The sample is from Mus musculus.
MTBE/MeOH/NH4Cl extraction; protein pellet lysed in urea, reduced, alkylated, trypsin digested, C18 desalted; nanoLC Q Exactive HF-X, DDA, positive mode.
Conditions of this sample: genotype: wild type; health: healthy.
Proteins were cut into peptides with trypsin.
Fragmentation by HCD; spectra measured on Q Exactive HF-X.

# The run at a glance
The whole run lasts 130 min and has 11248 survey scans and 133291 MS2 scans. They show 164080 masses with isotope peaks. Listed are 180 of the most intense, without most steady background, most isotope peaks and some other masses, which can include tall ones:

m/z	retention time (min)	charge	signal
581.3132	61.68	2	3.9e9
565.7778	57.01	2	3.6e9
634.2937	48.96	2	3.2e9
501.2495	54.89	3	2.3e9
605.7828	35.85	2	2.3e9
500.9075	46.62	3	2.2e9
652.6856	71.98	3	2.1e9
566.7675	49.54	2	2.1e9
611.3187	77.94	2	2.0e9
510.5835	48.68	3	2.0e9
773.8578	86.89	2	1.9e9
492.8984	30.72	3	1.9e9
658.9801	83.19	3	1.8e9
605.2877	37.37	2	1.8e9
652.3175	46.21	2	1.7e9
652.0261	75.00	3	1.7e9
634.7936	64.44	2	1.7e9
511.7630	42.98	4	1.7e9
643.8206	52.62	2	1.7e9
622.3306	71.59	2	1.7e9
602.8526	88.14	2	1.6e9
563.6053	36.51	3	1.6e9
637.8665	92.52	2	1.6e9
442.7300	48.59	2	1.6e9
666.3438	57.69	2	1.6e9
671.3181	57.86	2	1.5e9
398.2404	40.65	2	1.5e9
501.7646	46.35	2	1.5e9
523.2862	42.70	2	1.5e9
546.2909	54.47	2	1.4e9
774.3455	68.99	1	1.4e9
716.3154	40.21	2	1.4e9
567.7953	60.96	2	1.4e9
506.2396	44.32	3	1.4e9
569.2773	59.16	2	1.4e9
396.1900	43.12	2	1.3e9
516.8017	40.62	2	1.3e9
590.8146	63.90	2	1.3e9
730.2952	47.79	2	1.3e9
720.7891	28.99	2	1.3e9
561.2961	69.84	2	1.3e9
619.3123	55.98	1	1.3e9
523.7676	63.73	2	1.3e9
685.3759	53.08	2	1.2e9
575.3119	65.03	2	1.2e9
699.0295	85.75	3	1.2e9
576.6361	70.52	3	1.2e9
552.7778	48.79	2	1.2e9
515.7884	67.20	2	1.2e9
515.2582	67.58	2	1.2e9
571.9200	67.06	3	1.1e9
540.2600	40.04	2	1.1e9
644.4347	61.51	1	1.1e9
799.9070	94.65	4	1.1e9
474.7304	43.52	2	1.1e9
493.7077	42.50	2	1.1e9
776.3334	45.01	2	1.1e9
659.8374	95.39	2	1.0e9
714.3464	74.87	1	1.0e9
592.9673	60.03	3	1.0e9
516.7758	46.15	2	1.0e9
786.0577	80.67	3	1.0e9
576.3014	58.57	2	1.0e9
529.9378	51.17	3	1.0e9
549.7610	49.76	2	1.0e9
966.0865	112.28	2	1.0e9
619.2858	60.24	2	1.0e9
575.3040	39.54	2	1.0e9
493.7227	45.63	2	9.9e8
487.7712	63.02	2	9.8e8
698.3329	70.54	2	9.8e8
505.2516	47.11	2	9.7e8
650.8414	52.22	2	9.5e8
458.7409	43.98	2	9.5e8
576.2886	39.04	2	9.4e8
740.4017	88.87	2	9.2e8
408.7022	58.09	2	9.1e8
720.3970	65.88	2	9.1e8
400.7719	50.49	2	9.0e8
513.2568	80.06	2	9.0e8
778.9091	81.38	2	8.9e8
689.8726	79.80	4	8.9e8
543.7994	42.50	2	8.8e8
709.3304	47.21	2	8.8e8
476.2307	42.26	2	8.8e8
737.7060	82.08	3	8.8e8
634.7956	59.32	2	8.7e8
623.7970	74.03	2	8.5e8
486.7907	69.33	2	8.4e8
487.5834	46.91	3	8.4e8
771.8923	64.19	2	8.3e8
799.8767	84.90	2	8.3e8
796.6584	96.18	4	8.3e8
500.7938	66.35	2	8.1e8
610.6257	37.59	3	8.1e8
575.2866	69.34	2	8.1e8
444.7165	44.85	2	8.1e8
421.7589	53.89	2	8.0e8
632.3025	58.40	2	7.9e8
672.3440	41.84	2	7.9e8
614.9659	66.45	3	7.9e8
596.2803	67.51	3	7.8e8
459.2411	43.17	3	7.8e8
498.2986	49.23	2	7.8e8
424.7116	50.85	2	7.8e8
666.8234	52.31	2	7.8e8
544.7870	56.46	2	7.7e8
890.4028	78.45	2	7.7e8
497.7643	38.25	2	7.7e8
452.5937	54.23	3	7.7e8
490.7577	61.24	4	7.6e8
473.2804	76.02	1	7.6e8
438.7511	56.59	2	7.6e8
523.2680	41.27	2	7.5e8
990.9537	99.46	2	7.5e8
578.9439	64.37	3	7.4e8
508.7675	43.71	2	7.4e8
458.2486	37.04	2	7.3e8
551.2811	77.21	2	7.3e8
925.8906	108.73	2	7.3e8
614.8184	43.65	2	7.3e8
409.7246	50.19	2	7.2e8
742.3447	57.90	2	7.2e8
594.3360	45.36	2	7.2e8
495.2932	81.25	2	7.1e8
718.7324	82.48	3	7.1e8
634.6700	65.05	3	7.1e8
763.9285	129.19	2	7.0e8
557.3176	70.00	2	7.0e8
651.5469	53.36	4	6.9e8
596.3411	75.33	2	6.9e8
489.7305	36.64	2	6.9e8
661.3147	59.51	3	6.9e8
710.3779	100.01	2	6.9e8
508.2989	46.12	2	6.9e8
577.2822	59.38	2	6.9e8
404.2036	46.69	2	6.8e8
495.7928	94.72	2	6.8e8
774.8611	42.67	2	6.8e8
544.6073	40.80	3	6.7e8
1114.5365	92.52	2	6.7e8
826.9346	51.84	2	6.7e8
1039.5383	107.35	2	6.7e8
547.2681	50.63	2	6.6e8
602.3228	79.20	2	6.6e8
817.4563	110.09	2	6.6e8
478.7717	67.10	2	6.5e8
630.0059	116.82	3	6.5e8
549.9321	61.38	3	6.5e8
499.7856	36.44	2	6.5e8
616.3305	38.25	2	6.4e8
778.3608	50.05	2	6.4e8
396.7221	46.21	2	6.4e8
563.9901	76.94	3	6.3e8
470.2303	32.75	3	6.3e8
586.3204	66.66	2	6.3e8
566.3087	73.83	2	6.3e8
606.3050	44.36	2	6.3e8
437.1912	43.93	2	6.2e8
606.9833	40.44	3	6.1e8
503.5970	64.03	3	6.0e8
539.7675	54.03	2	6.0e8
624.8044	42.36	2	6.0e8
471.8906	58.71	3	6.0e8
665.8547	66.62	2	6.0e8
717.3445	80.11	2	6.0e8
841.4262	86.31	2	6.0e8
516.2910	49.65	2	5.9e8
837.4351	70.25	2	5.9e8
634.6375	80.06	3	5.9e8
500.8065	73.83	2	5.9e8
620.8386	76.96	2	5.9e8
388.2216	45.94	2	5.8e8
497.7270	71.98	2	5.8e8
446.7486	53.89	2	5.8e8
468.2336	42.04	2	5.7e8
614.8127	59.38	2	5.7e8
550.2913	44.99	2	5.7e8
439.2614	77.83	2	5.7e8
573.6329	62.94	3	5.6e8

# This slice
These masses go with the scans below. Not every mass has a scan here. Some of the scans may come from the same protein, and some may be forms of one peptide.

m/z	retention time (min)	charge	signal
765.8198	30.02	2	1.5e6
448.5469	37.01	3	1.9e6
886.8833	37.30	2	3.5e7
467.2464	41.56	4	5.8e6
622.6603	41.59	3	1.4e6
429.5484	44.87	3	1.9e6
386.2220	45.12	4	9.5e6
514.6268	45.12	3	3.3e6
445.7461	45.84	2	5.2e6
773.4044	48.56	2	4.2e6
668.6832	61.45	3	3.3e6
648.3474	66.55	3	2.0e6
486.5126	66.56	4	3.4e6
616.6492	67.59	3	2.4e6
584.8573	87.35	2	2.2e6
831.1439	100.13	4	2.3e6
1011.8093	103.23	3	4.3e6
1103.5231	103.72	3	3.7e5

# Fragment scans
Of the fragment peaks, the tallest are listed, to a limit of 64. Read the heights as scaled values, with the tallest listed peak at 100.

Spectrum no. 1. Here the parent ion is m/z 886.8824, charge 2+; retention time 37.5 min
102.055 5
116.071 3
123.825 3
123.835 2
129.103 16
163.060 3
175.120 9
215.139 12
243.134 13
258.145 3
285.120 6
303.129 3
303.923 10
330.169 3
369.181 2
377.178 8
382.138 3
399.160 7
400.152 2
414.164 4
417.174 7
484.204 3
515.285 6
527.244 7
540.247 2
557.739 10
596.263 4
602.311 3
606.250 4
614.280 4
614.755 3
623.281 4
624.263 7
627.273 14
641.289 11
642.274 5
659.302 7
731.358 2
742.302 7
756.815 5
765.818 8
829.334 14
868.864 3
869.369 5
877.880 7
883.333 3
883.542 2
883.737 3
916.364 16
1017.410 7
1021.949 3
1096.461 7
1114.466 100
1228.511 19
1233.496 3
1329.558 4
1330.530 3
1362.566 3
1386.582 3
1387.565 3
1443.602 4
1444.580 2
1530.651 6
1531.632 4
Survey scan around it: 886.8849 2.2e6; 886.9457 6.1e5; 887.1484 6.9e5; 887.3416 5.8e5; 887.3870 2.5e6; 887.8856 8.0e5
Explained peaks: 175.120: y1, 377.178: y3, 540.247: y4, 627.273: y5, 742.302: y6, 829.334: y7, 916.364: y8, 1017.410: y9, 1114.466: y10, 557.739: y10 2+, 1228.511: y11, 614.755: y11 2+, 1329.558: y12, 1386.582: y13, 1443.602: y14, 765.818: y15 2+, 243.134: b2, 330.169: b3, 659.302: b7, 1096.461: y10-H2O, 606.250: y11-NH3 2+, 756.815: y15-H2O 2+, 369.181: b4-H2O, 527.244: b6-H2O, 641.289: b7-H2O, 642.274: b7-NH3, 215.139: a2, 877.880: p-H2O 2+, 303.129: int SGGT, 102.055: E immonium
What it could be:
1) LESGGTNPTSSDSYSDR	0.99
From: Protein phosphatase 1 regulatory subunit 12B (Ppp1r12b, Q8BG95)

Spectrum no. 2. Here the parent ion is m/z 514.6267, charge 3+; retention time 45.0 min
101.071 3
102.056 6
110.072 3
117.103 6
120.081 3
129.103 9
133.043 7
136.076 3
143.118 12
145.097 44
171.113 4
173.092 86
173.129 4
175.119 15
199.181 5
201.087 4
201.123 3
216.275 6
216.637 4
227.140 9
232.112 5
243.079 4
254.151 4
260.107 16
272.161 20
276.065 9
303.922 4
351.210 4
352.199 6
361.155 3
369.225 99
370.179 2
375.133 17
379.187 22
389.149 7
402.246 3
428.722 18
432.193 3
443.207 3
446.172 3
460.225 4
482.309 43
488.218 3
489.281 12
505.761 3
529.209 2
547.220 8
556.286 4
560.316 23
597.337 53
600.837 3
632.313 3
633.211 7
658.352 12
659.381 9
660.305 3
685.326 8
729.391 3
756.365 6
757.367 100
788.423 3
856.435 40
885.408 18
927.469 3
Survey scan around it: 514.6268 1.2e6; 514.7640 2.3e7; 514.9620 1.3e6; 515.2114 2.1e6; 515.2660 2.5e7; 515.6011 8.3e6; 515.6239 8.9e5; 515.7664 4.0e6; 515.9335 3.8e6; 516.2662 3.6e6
Explained peaks: 175.119: y1, 216.637: y3 2+, 600.837: y10 2+, 658.352: y11 2+, 227.140: b4-NH3 2+, 489.281: b9-H2O 2+, 199.181: a2, 102.056: E immonium
What it could be:
1) LIDKEVISPDTRR	0.90
From: NADH-cytochrome b5 reductase 3 (Cyb5r3, Q9DCN2)
Likely interfering peptide: TAVC[Carbamidomethyl]DIPPR (2+, m/z 514.76): 173.092: b2, 272.161: b3, 369.225: y3, 432.193: b4, 482.309: y4, 547.220: b5, 597.337: y5, 660.305: b6, 757.367: y6, 856.435: y7, 927.469: y8

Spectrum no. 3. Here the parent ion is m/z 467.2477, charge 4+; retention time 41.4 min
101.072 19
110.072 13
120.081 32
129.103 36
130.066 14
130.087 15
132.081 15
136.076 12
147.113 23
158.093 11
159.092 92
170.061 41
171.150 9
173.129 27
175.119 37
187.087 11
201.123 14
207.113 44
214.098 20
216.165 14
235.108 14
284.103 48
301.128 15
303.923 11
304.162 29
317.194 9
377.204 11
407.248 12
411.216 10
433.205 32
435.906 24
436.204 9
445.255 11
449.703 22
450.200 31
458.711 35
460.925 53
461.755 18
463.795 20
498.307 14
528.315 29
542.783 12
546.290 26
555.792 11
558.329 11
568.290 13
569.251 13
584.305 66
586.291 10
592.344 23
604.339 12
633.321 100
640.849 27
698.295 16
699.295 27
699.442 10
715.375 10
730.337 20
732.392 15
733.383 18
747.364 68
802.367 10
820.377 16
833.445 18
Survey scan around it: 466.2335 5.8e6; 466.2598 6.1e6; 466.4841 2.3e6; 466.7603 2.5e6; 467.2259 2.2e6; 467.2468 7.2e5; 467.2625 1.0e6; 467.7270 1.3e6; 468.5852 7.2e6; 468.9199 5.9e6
Explained peaks: 175.119: y1, 461.755: y7 2+, 555.792: y9 2+, 584.305: y10 2+, 640.849: y11 2+, 586.291: b6, 158.093: y1-NH3, 569.251: b6-NH3, 171.150: a2, 110.072: H immonium, 136.076: Y immonium
What it could be:
1) VVDNSALGSTPYHRPPR	0.90
From: Large ribosomal subunit protein uL14m (Mrpl14, Q9D1I6)
Likely interfering peptide: WNSIEER (2+, m/z 467.23): 301.128: b2, 304.162: y2, 433.205: y3, 546.290: y4, 633.321: y5, 747.364: y6

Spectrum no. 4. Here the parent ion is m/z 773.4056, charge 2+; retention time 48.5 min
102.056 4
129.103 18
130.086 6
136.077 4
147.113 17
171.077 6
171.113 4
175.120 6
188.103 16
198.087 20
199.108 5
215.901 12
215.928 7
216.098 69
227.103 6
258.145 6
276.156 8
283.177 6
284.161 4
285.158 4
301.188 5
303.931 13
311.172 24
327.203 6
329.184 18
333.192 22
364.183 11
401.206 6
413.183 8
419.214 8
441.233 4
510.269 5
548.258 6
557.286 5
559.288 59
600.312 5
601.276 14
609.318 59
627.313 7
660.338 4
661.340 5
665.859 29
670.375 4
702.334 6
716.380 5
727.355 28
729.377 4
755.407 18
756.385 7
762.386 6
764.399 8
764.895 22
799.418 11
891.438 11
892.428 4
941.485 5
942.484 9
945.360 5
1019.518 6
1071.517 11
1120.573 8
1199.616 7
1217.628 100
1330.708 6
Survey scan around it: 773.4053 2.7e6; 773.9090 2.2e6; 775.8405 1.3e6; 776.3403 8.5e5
Explained peaks: 147.113: y1, 333.192: y2, 1217.628: y10, 609.318: y10 2+, 1330.708: y11, 665.859: y11 2+, 216.098: b2, 329.184: b3, 129.103: y1-H2O, 130.086: y1-NH3, 1199.616: y10-H2O, 600.312: y10-H2O 2+, 198.087: b2-H2O, 311.172: b3-H2O, 188.103: a2, 301.188: a3, 764.399: p-H2O 2+, 764.895: p-NH3 2+, 102.056: E immonium
What it could be:
1) SQIATERDLQAWK	0.55
2) something unlisted	0.45
From: Bromodomain and WD repeat-containing protein 1 (Brwd1, Q921C3), if the peptide is right

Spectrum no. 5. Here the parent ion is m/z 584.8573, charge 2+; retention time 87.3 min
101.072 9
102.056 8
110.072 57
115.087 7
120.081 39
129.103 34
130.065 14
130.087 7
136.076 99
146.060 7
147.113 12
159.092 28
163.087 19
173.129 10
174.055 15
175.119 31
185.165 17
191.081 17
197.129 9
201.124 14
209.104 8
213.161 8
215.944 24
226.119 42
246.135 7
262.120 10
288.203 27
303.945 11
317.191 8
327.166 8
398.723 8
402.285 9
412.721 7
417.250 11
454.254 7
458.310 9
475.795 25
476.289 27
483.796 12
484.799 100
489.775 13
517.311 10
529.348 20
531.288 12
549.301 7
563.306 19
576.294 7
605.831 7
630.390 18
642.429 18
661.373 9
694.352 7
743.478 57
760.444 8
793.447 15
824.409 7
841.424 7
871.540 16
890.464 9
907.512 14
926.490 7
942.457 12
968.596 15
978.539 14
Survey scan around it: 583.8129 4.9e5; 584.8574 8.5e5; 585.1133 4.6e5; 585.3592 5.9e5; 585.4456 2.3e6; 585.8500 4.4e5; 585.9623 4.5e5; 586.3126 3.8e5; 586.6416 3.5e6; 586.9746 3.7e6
Explained peaks: 175.119: y1, 458.310: y4, 529.348: y5, 642.429: y6, 743.478: y7, 871.540: y8, 968.596: y9, 484.799: y9 2+, 201.124: b2, 475.795: y9-H2O 2+, 476.289: y9-NH3 2+, 173.129: a2, 327.166: int PQT, 101.072: Q immonium
What it could be:
1) LSPQTLAAIVR	0.99
From: Grancalcin (Gca, Q8VC88)

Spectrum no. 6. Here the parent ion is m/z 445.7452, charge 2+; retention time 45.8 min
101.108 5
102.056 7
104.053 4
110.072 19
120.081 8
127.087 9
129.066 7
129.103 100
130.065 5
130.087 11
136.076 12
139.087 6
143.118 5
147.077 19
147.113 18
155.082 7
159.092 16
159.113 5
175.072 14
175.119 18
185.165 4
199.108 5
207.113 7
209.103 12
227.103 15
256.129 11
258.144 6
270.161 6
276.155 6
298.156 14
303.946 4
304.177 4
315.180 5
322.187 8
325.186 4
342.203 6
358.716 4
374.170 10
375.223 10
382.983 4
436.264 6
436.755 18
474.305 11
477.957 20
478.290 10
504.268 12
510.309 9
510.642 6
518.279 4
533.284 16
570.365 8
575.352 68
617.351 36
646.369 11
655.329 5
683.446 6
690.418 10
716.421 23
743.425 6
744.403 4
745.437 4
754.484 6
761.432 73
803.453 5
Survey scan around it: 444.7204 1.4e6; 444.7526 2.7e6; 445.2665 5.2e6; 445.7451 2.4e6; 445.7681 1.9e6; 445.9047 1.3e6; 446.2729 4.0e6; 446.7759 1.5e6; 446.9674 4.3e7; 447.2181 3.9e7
Explained peaks: 147.113: y1, 276.155: y2, 375.223: y3, 504.268: y4, 617.351: y5, 716.421: y6, 358.716: y6 2+, 803.453: y7, 175.072: b2, 129.103: y1-H2O, 130.087: y1-NH3, 258.144: y2-H2O, 256.129: b3-H2O, 147.077: a2, 342.203: int VLE, 101.108: K immonium, 102.056: E immonium
What it could be:
1) SSVLEVEK	0.99
From: Protein phosphatase 1 regulatory subunit 12B (Ppp1r12b, Q8BG95)
Likely interfering peptide: HAIPNLVK (2+, m/z 446.28): 209.103: b2, 322.187: b3, 533.284: b5, 570.365: y5, 646.369: b6, 683.446: y6, 745.437: b7, 754.484: y7

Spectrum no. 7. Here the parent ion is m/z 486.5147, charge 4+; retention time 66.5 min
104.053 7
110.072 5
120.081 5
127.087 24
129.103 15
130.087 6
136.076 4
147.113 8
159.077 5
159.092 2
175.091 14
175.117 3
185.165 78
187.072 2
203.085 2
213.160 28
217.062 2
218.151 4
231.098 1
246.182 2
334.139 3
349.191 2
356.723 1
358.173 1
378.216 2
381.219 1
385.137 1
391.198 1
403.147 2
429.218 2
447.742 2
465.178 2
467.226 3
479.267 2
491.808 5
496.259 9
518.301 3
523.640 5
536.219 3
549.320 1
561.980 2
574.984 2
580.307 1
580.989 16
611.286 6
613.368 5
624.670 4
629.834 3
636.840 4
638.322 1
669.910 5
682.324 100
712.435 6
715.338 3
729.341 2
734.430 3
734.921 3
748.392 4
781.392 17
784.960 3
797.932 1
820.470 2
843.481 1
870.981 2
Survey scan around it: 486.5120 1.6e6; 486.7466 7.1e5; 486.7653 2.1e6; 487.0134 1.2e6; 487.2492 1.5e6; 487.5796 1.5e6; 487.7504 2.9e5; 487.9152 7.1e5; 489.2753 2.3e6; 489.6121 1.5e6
Explained peaks: 147.113: y1, 246.182: y2, 491.808: y9 2+, 549.320: y10 2+, 613.368: y11 2+, 669.910: y12 2+, 734.430: y13 2+, 784.960: y14 2+, 523.640: y14 3+, 561.980: y15 3+, 870.981: y16 2+, 580.989: y16 3+, 624.670: y17 3+, 203.085: b2, 129.103: y1-H2O, 130.087: y1-NH3, 175.091: a2, 104.053: M immonium
What it could be:
1) AMGDTEIKDGERLPLAVK	0.99
From: Coatomer subunit beta' (Copb2, O55029)

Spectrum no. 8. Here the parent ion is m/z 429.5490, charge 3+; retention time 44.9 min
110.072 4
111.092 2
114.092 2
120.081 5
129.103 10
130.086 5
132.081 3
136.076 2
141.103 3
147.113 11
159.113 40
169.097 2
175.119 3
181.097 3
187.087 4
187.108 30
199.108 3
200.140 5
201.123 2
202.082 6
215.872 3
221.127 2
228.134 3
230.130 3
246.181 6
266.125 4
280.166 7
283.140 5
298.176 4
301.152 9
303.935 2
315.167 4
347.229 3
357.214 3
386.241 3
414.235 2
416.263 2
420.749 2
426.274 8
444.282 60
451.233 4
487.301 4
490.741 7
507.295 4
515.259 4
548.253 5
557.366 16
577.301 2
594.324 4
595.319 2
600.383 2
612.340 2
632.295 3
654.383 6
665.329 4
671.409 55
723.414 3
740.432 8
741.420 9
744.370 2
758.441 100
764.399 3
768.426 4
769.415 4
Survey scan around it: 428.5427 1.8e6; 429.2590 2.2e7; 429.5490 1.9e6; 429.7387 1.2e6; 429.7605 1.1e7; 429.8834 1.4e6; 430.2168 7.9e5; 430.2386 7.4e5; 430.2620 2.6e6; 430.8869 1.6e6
Explained peaks: 147.113: y1, 665.329: y6, 764.399: y7, 451.233: y8 2+, 515.259: y10 2+, 129.103: y1-H2O, 130.086: y1-NH3, 230.130: a2, 110.072: H immonium
What it could be:
1) AWGAHVTAVC[Carbamidomethyl]SK	0.90
From: NAD(P)H oxidoreductase RTN4IP1, mitochondrial (Rtn4ip1, Q924D0)
Likely interfering peptide: VSNLPTVK (2+, m/z 429.26): 187.108: b2, 246.181: y2, 301.152: b3, 347.229: y3, 414.235: b4, 444.282: y4, 557.366: y5, 612.340: b6, 671.409: y6, 758.441: y7

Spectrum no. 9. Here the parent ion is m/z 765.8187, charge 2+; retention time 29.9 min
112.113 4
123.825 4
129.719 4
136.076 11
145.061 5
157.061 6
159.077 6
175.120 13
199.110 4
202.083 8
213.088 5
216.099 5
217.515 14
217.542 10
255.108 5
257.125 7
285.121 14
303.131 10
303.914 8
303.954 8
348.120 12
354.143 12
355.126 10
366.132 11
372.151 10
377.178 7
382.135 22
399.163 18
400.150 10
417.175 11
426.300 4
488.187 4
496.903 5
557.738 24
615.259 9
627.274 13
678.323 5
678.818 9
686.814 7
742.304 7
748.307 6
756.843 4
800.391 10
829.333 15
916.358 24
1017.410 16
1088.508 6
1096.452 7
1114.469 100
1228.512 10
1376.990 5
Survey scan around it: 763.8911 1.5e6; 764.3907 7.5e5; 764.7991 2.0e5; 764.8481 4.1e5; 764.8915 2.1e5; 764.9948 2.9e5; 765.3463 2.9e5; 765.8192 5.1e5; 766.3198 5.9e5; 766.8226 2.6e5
Compared with scan 1, this peptide measures about 242.13 Da lighter. Recurring here: that scan's y5, y6, y7, y8, y9, y10, y10 2+ and y11. Shifted by that mass: that scan's b7 to 417.175 (b5 here).
Explained peaks: 175.120: y1, 377.178: y3, 627.274: y5, 742.304: y6, 829.333: y7, 916.358: y8, 1017.410: y9, 1114.469: y10, 557.738: y10 2+, 1228.512: y11, 145.061: b2, 202.083: b3, 303.131: b4, 417.175: b5, 1096.452: y10-H2O, 285.121: b4-H2O, 399.163: b5-H2O, 400.150: b5-NH3, 159.077: int GT, 199.110: int PT, 216.099: int TN, 348.120: int DSY-H2O, 366.132: int DSY, 136.076: Y immonium
What it could be:
1) SGGTNPTSSDSYSDR	0.99
From: Protein phosphatase 1 regulatory subunit 12B (Ppp1r12b, Q8BG95)

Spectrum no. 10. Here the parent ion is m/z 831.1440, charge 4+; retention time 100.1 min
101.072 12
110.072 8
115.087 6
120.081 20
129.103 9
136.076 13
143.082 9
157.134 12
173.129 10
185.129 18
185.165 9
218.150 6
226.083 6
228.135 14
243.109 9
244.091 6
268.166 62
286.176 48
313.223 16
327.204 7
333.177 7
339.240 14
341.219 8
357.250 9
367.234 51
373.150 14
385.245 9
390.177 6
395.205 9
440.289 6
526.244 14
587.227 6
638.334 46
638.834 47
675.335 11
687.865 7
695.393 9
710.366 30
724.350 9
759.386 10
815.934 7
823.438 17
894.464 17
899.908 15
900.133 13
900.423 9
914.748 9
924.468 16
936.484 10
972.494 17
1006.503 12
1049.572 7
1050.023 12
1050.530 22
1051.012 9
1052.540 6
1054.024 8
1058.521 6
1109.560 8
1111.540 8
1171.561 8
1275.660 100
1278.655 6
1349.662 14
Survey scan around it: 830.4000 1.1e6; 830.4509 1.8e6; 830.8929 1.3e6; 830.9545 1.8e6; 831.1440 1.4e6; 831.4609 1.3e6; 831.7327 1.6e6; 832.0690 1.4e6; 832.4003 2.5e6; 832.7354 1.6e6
Explained peaks: 395.205: y3, 526.244: y4, 710.366: y6, 1006.503: y18 2+, 1050.023: y19 2+, 1171.561: y21 2+, 1349.662: y24 2+, 243.109: b2, 390.177: b3, 226.083: b2-NH3, 373.150: b3-NH3, 101.072: a1, 110.072: H immonium, 120.081: F immonium, 136.076: Y immonium, 1050.530: y19 2+ isotope
What it could be:
1) QNFMTIDQDQSGTVEHHELSQAIALMGYR picked at isotope +2	0.90
From: Grancalcin (Gca, Q8VC88)

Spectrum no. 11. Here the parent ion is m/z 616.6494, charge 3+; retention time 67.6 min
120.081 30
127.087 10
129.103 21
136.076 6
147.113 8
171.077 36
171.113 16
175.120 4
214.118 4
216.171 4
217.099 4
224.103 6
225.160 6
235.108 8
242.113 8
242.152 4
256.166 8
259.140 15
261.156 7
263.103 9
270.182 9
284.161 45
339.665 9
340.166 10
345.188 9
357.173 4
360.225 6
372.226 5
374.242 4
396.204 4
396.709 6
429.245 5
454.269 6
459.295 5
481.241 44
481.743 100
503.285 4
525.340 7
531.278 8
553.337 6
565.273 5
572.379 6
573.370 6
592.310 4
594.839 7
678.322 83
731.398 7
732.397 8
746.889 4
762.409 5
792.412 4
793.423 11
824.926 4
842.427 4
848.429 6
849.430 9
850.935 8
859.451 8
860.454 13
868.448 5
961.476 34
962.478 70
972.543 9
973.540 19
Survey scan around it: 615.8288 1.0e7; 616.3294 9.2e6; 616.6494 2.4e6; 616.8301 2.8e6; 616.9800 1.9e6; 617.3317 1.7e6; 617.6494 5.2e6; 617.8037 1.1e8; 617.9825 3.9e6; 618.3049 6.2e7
Explained peaks: 147.113: y1, 261.156: y2, 360.225: y3, 459.295: y4, 572.379: y5, 793.423: y14 2+, 850.935: y15 2+, 263.103: b2, 129.103: y1-H2O, 235.108: a2, 120.081: F immonium
What it could be:
1) FDAERPVDC[Carbamidomethyl]SVIVVNK	0.90
From: Nuclear receptor coactivator 5 (Ncoa5, Q91W39)

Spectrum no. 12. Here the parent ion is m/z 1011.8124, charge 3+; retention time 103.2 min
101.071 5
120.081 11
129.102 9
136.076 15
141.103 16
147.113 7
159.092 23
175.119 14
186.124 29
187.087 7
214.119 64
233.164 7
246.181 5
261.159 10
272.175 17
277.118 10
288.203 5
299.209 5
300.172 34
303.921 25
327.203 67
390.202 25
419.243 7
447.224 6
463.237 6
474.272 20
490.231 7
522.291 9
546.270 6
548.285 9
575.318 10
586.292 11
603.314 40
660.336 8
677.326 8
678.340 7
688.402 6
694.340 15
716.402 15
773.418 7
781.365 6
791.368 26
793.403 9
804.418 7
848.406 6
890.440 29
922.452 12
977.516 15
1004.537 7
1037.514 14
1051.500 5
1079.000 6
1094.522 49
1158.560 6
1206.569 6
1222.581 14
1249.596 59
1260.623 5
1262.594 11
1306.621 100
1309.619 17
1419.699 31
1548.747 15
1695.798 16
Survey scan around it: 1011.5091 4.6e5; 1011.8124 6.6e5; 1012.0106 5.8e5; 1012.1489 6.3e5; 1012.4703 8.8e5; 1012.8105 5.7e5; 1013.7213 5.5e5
Explained peaks: 175.119: y1, 288.203: y2, 419.243: y3, 548.285: y4, 677.326: y5, 791.368: y6, 890.440: y7, 1037.514: y8, 1094.522: y9, 1222.581: y10, 1309.619: y11, 300.172: b2, 463.237: b3, 977.516: b8, 1260.623: b11, 781.365: b13 2+, 546.270: b4-H2O, 586.292: b10-H2O 2+, 272.175: a2, 490.231: int FVNE, 101.071: Q immonium, 120.081: F immonium, 136.076: Y immonium, 159.092: W immonium
What it could be:
1) LWYTVDKAPDAWDYSQGFVNEEMIR	0.99
From: NADH-cytochrome b5 reductase 3 (Cyb5r3, Q9DCN2)
Likely interfering peptide: NVIFEIGPTEEVGDFEVK (2+, m/z 1011.51): 147.113: y1, 214.119: b2, 246.181: y2, 327.203: b3, 474.272: b4, 522.291: y4, 603.314: b5, 694.340: y6, 716.402: b6, 773.418: b7, 793.403: y7, 922.452: y8, 1051.500: y9, 1249.596: y11, 1306.621: y12, 1419.699: y13, 1548.747: y14, 1695.798: y15

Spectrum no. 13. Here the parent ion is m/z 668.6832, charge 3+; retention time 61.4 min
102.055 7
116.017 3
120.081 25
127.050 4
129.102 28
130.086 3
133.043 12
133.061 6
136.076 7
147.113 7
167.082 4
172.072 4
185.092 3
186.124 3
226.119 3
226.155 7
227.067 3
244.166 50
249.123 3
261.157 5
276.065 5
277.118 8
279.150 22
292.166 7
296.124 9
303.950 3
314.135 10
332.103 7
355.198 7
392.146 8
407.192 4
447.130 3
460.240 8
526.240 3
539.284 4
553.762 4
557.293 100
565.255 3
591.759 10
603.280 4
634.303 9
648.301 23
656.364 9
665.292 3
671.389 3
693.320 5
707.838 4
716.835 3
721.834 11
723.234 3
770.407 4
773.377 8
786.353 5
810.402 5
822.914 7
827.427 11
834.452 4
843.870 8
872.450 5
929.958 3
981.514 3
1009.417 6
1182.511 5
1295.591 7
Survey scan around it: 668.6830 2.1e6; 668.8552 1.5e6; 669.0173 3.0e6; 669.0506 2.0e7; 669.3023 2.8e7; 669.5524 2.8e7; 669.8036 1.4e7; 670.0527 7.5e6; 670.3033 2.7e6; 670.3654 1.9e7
Explained peaks: 147.113: y1, 261.157: y2, 872.450: b7, 716.835: b12 2+, 773.377: b13 2+, 822.914: b14 2+, 129.102: y1-H2O, 130.086: y1-NH3, 707.838: b12-H2O 2+, 102.055: E immonium, 120.081: F immonium, 133.043: C(cam) immonium
What it could be:
1) RFDAERPVDC[Carbamidomethyl]SVIVVNK	0.90
From: Nuclear receptor coactivator 5 (Ncoa5, Q91W39)
Likely interfering peptide: YKDSAQKDDMIFEDC[Carbamidomethyl]GNVPSEPK (4+, m/z 669.05): 244.166: y2, 292.166: b2, 407.192: b3, 460.240: y4, 557.293: y5, 656.364: y6, 693.320: b6, 770.407: y7, 827.427: y8, 1182.511: b10, 1295.591: b11

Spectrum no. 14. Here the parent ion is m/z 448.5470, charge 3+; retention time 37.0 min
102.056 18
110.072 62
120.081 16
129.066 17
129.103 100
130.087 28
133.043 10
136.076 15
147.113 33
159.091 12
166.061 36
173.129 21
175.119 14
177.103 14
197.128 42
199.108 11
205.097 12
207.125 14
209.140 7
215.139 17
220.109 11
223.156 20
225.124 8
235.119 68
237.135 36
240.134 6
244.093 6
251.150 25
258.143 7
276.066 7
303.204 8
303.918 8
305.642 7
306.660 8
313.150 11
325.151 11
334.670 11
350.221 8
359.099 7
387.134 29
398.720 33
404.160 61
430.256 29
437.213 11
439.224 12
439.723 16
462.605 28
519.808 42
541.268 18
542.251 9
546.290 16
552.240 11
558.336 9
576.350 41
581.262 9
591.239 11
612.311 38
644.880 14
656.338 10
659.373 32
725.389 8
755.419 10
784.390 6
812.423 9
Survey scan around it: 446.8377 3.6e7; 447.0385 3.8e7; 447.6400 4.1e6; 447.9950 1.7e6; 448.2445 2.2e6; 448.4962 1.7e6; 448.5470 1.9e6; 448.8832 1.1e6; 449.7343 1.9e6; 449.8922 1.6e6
Explained peaks: 147.113: y1, 541.268: y5, 612.311: y6, 306.660: y6 2+, 725.389: y7, 812.423: y8, 129.103: y1-H2O, 130.087: y1-NH3, 258.143: y2-H2O, 542.251: y10-H2O 2+, 225.124: b2-H2O, 102.056: a1, 215.139: a2, 110.072: H immonium, 133.043: C(cam) immonium
What it could be:
1) EIEC[Carbamidomethyl]SIAGAHEK	0.90
From: THO complex subunit 7 homolog (Thoc7, Q7TMY4)
Likely interfering peptide: VHIGADGVK (2+, m/z 448.25): 237.135: b2, 303.204: y3, 350.221: b3, 546.290: y6, 659.373: y7

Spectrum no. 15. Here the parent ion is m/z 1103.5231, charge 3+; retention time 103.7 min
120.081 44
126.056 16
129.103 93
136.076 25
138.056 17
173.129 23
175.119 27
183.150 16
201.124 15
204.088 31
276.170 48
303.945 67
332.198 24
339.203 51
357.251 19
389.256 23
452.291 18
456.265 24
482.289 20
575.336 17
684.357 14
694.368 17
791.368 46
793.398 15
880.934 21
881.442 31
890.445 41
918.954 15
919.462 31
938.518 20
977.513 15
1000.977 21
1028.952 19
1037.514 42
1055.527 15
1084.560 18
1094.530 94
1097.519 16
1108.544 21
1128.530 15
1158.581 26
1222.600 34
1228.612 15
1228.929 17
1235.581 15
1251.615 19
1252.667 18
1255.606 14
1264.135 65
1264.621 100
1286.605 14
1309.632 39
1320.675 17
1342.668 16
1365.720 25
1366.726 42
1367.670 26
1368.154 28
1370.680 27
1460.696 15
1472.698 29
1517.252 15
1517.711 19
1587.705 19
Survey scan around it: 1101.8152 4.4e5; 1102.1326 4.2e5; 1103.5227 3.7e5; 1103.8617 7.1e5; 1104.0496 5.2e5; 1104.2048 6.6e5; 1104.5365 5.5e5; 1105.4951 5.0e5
Relative to scan 12, this peptide measures about 275.13 Da heavier. The peaks in common include scan 12's y1, y6, y7, y8, y9, y10 and y11. Shifted by that mass: that scan's b8 to 1252.667 (b10 here).
Explained peaks: 175.119: y1, 791.368: y6, 890.445: y7, 1037.514: y8, 1094.530: y9, 1222.600: y10, 1309.632: y11, 1472.698: y12, 1587.705: y13, 1028.952: y17 2+, 1128.530: y19 2+, 1235.581: y21 2+, 276.170: b2, 389.256: b3, 575.336: b4, 938.518: b7, 1252.667: b10, 918.954: b15 2+, 1097.519: p-H2O 3+, 120.081: F immonium, 136.076: Y immonium, 919.462: b15 2+ isotope
What it could be:
1) FKLWYTVDKAPDAWDYSQGFVNEEMIR	0.90
From: NADH-cytochrome b5 reductase 3 (Cyb5r3, Q9DCN2)

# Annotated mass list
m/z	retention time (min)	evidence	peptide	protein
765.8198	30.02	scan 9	SGGTNPTSSDSYSDR	Ppp1r12b
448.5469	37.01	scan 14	EIEC[Carbamidomethyl]SIAGAHEK	Thoc7
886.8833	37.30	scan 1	LESGGTNPTSSDSYSDR	Ppp1r12b
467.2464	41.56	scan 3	VVDNSALGSTPYHRPPR	Mrpl14
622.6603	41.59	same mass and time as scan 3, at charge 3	VVDNSALGSTPYHRPPR	Mrpl14
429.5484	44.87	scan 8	AWGAHVTAVC[Carbamidomethyl]SK	Rtn4ip1
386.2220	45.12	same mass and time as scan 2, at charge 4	LIDKEVISPDTRR	Cyb5r3
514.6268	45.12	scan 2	LIDKEVISPDTRR	Cyb5r3
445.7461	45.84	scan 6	SSVLEVEK	Ppp1r12b
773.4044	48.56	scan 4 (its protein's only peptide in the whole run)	SQIATERDLQAWK (uncertain)	Brwd1, if the peptide is right (rests on one peptide)
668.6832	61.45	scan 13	RFDAERPVDC[Carbamidomethyl]SVIVVNK	Ncoa5
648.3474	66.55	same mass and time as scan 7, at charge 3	AMGDTEIKDGERLPLAVK	Copb2
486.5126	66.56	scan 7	AMGDTEIKDGERLPLAVK	Copb2
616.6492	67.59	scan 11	FDAERPVDC[Carbamidomethyl]SVIVVNK	Ncoa5
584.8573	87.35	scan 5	LSPQTLAAIVR	Gca
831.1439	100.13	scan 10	QNFMTIDQDQSGTVEHHELSQAIALMGYR picked at isotope +2	Gca
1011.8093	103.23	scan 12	LWYTVDKAPDAWDYSQGFVNEEMIR	Cyb5r3
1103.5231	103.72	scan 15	FKLWYTVDKAPDAWDYSQGFVNEEMIR	Cyb5r3

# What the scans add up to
- Scans 1, 6 and 9: 3 peptides of Protein phosphatase 1 regulatory subunit 12B (Ppp1r12b, Q8BG95). These scans cover residues 831-847 and 923-930 of its 976 residues.
- Scans 2, 12 and 15: 3 peptides of NADH-cytochrome b5 reductase 3 (Cyb5r3, Q9DCN2). These scans cover residues 47-59 and 233-259 of its 301 residues.
- Scans 5 and 10: 2 peptides of Grancalcin (Gca, Q8VC88). These scans cover residues 129-168 of its 220 residues.
- Scans 11 and 13: 2 peptides of Nuclear receptor coactivator 5 (Ncoa5, Q91W39). These scans cover residues 191-207 of its 579 residues.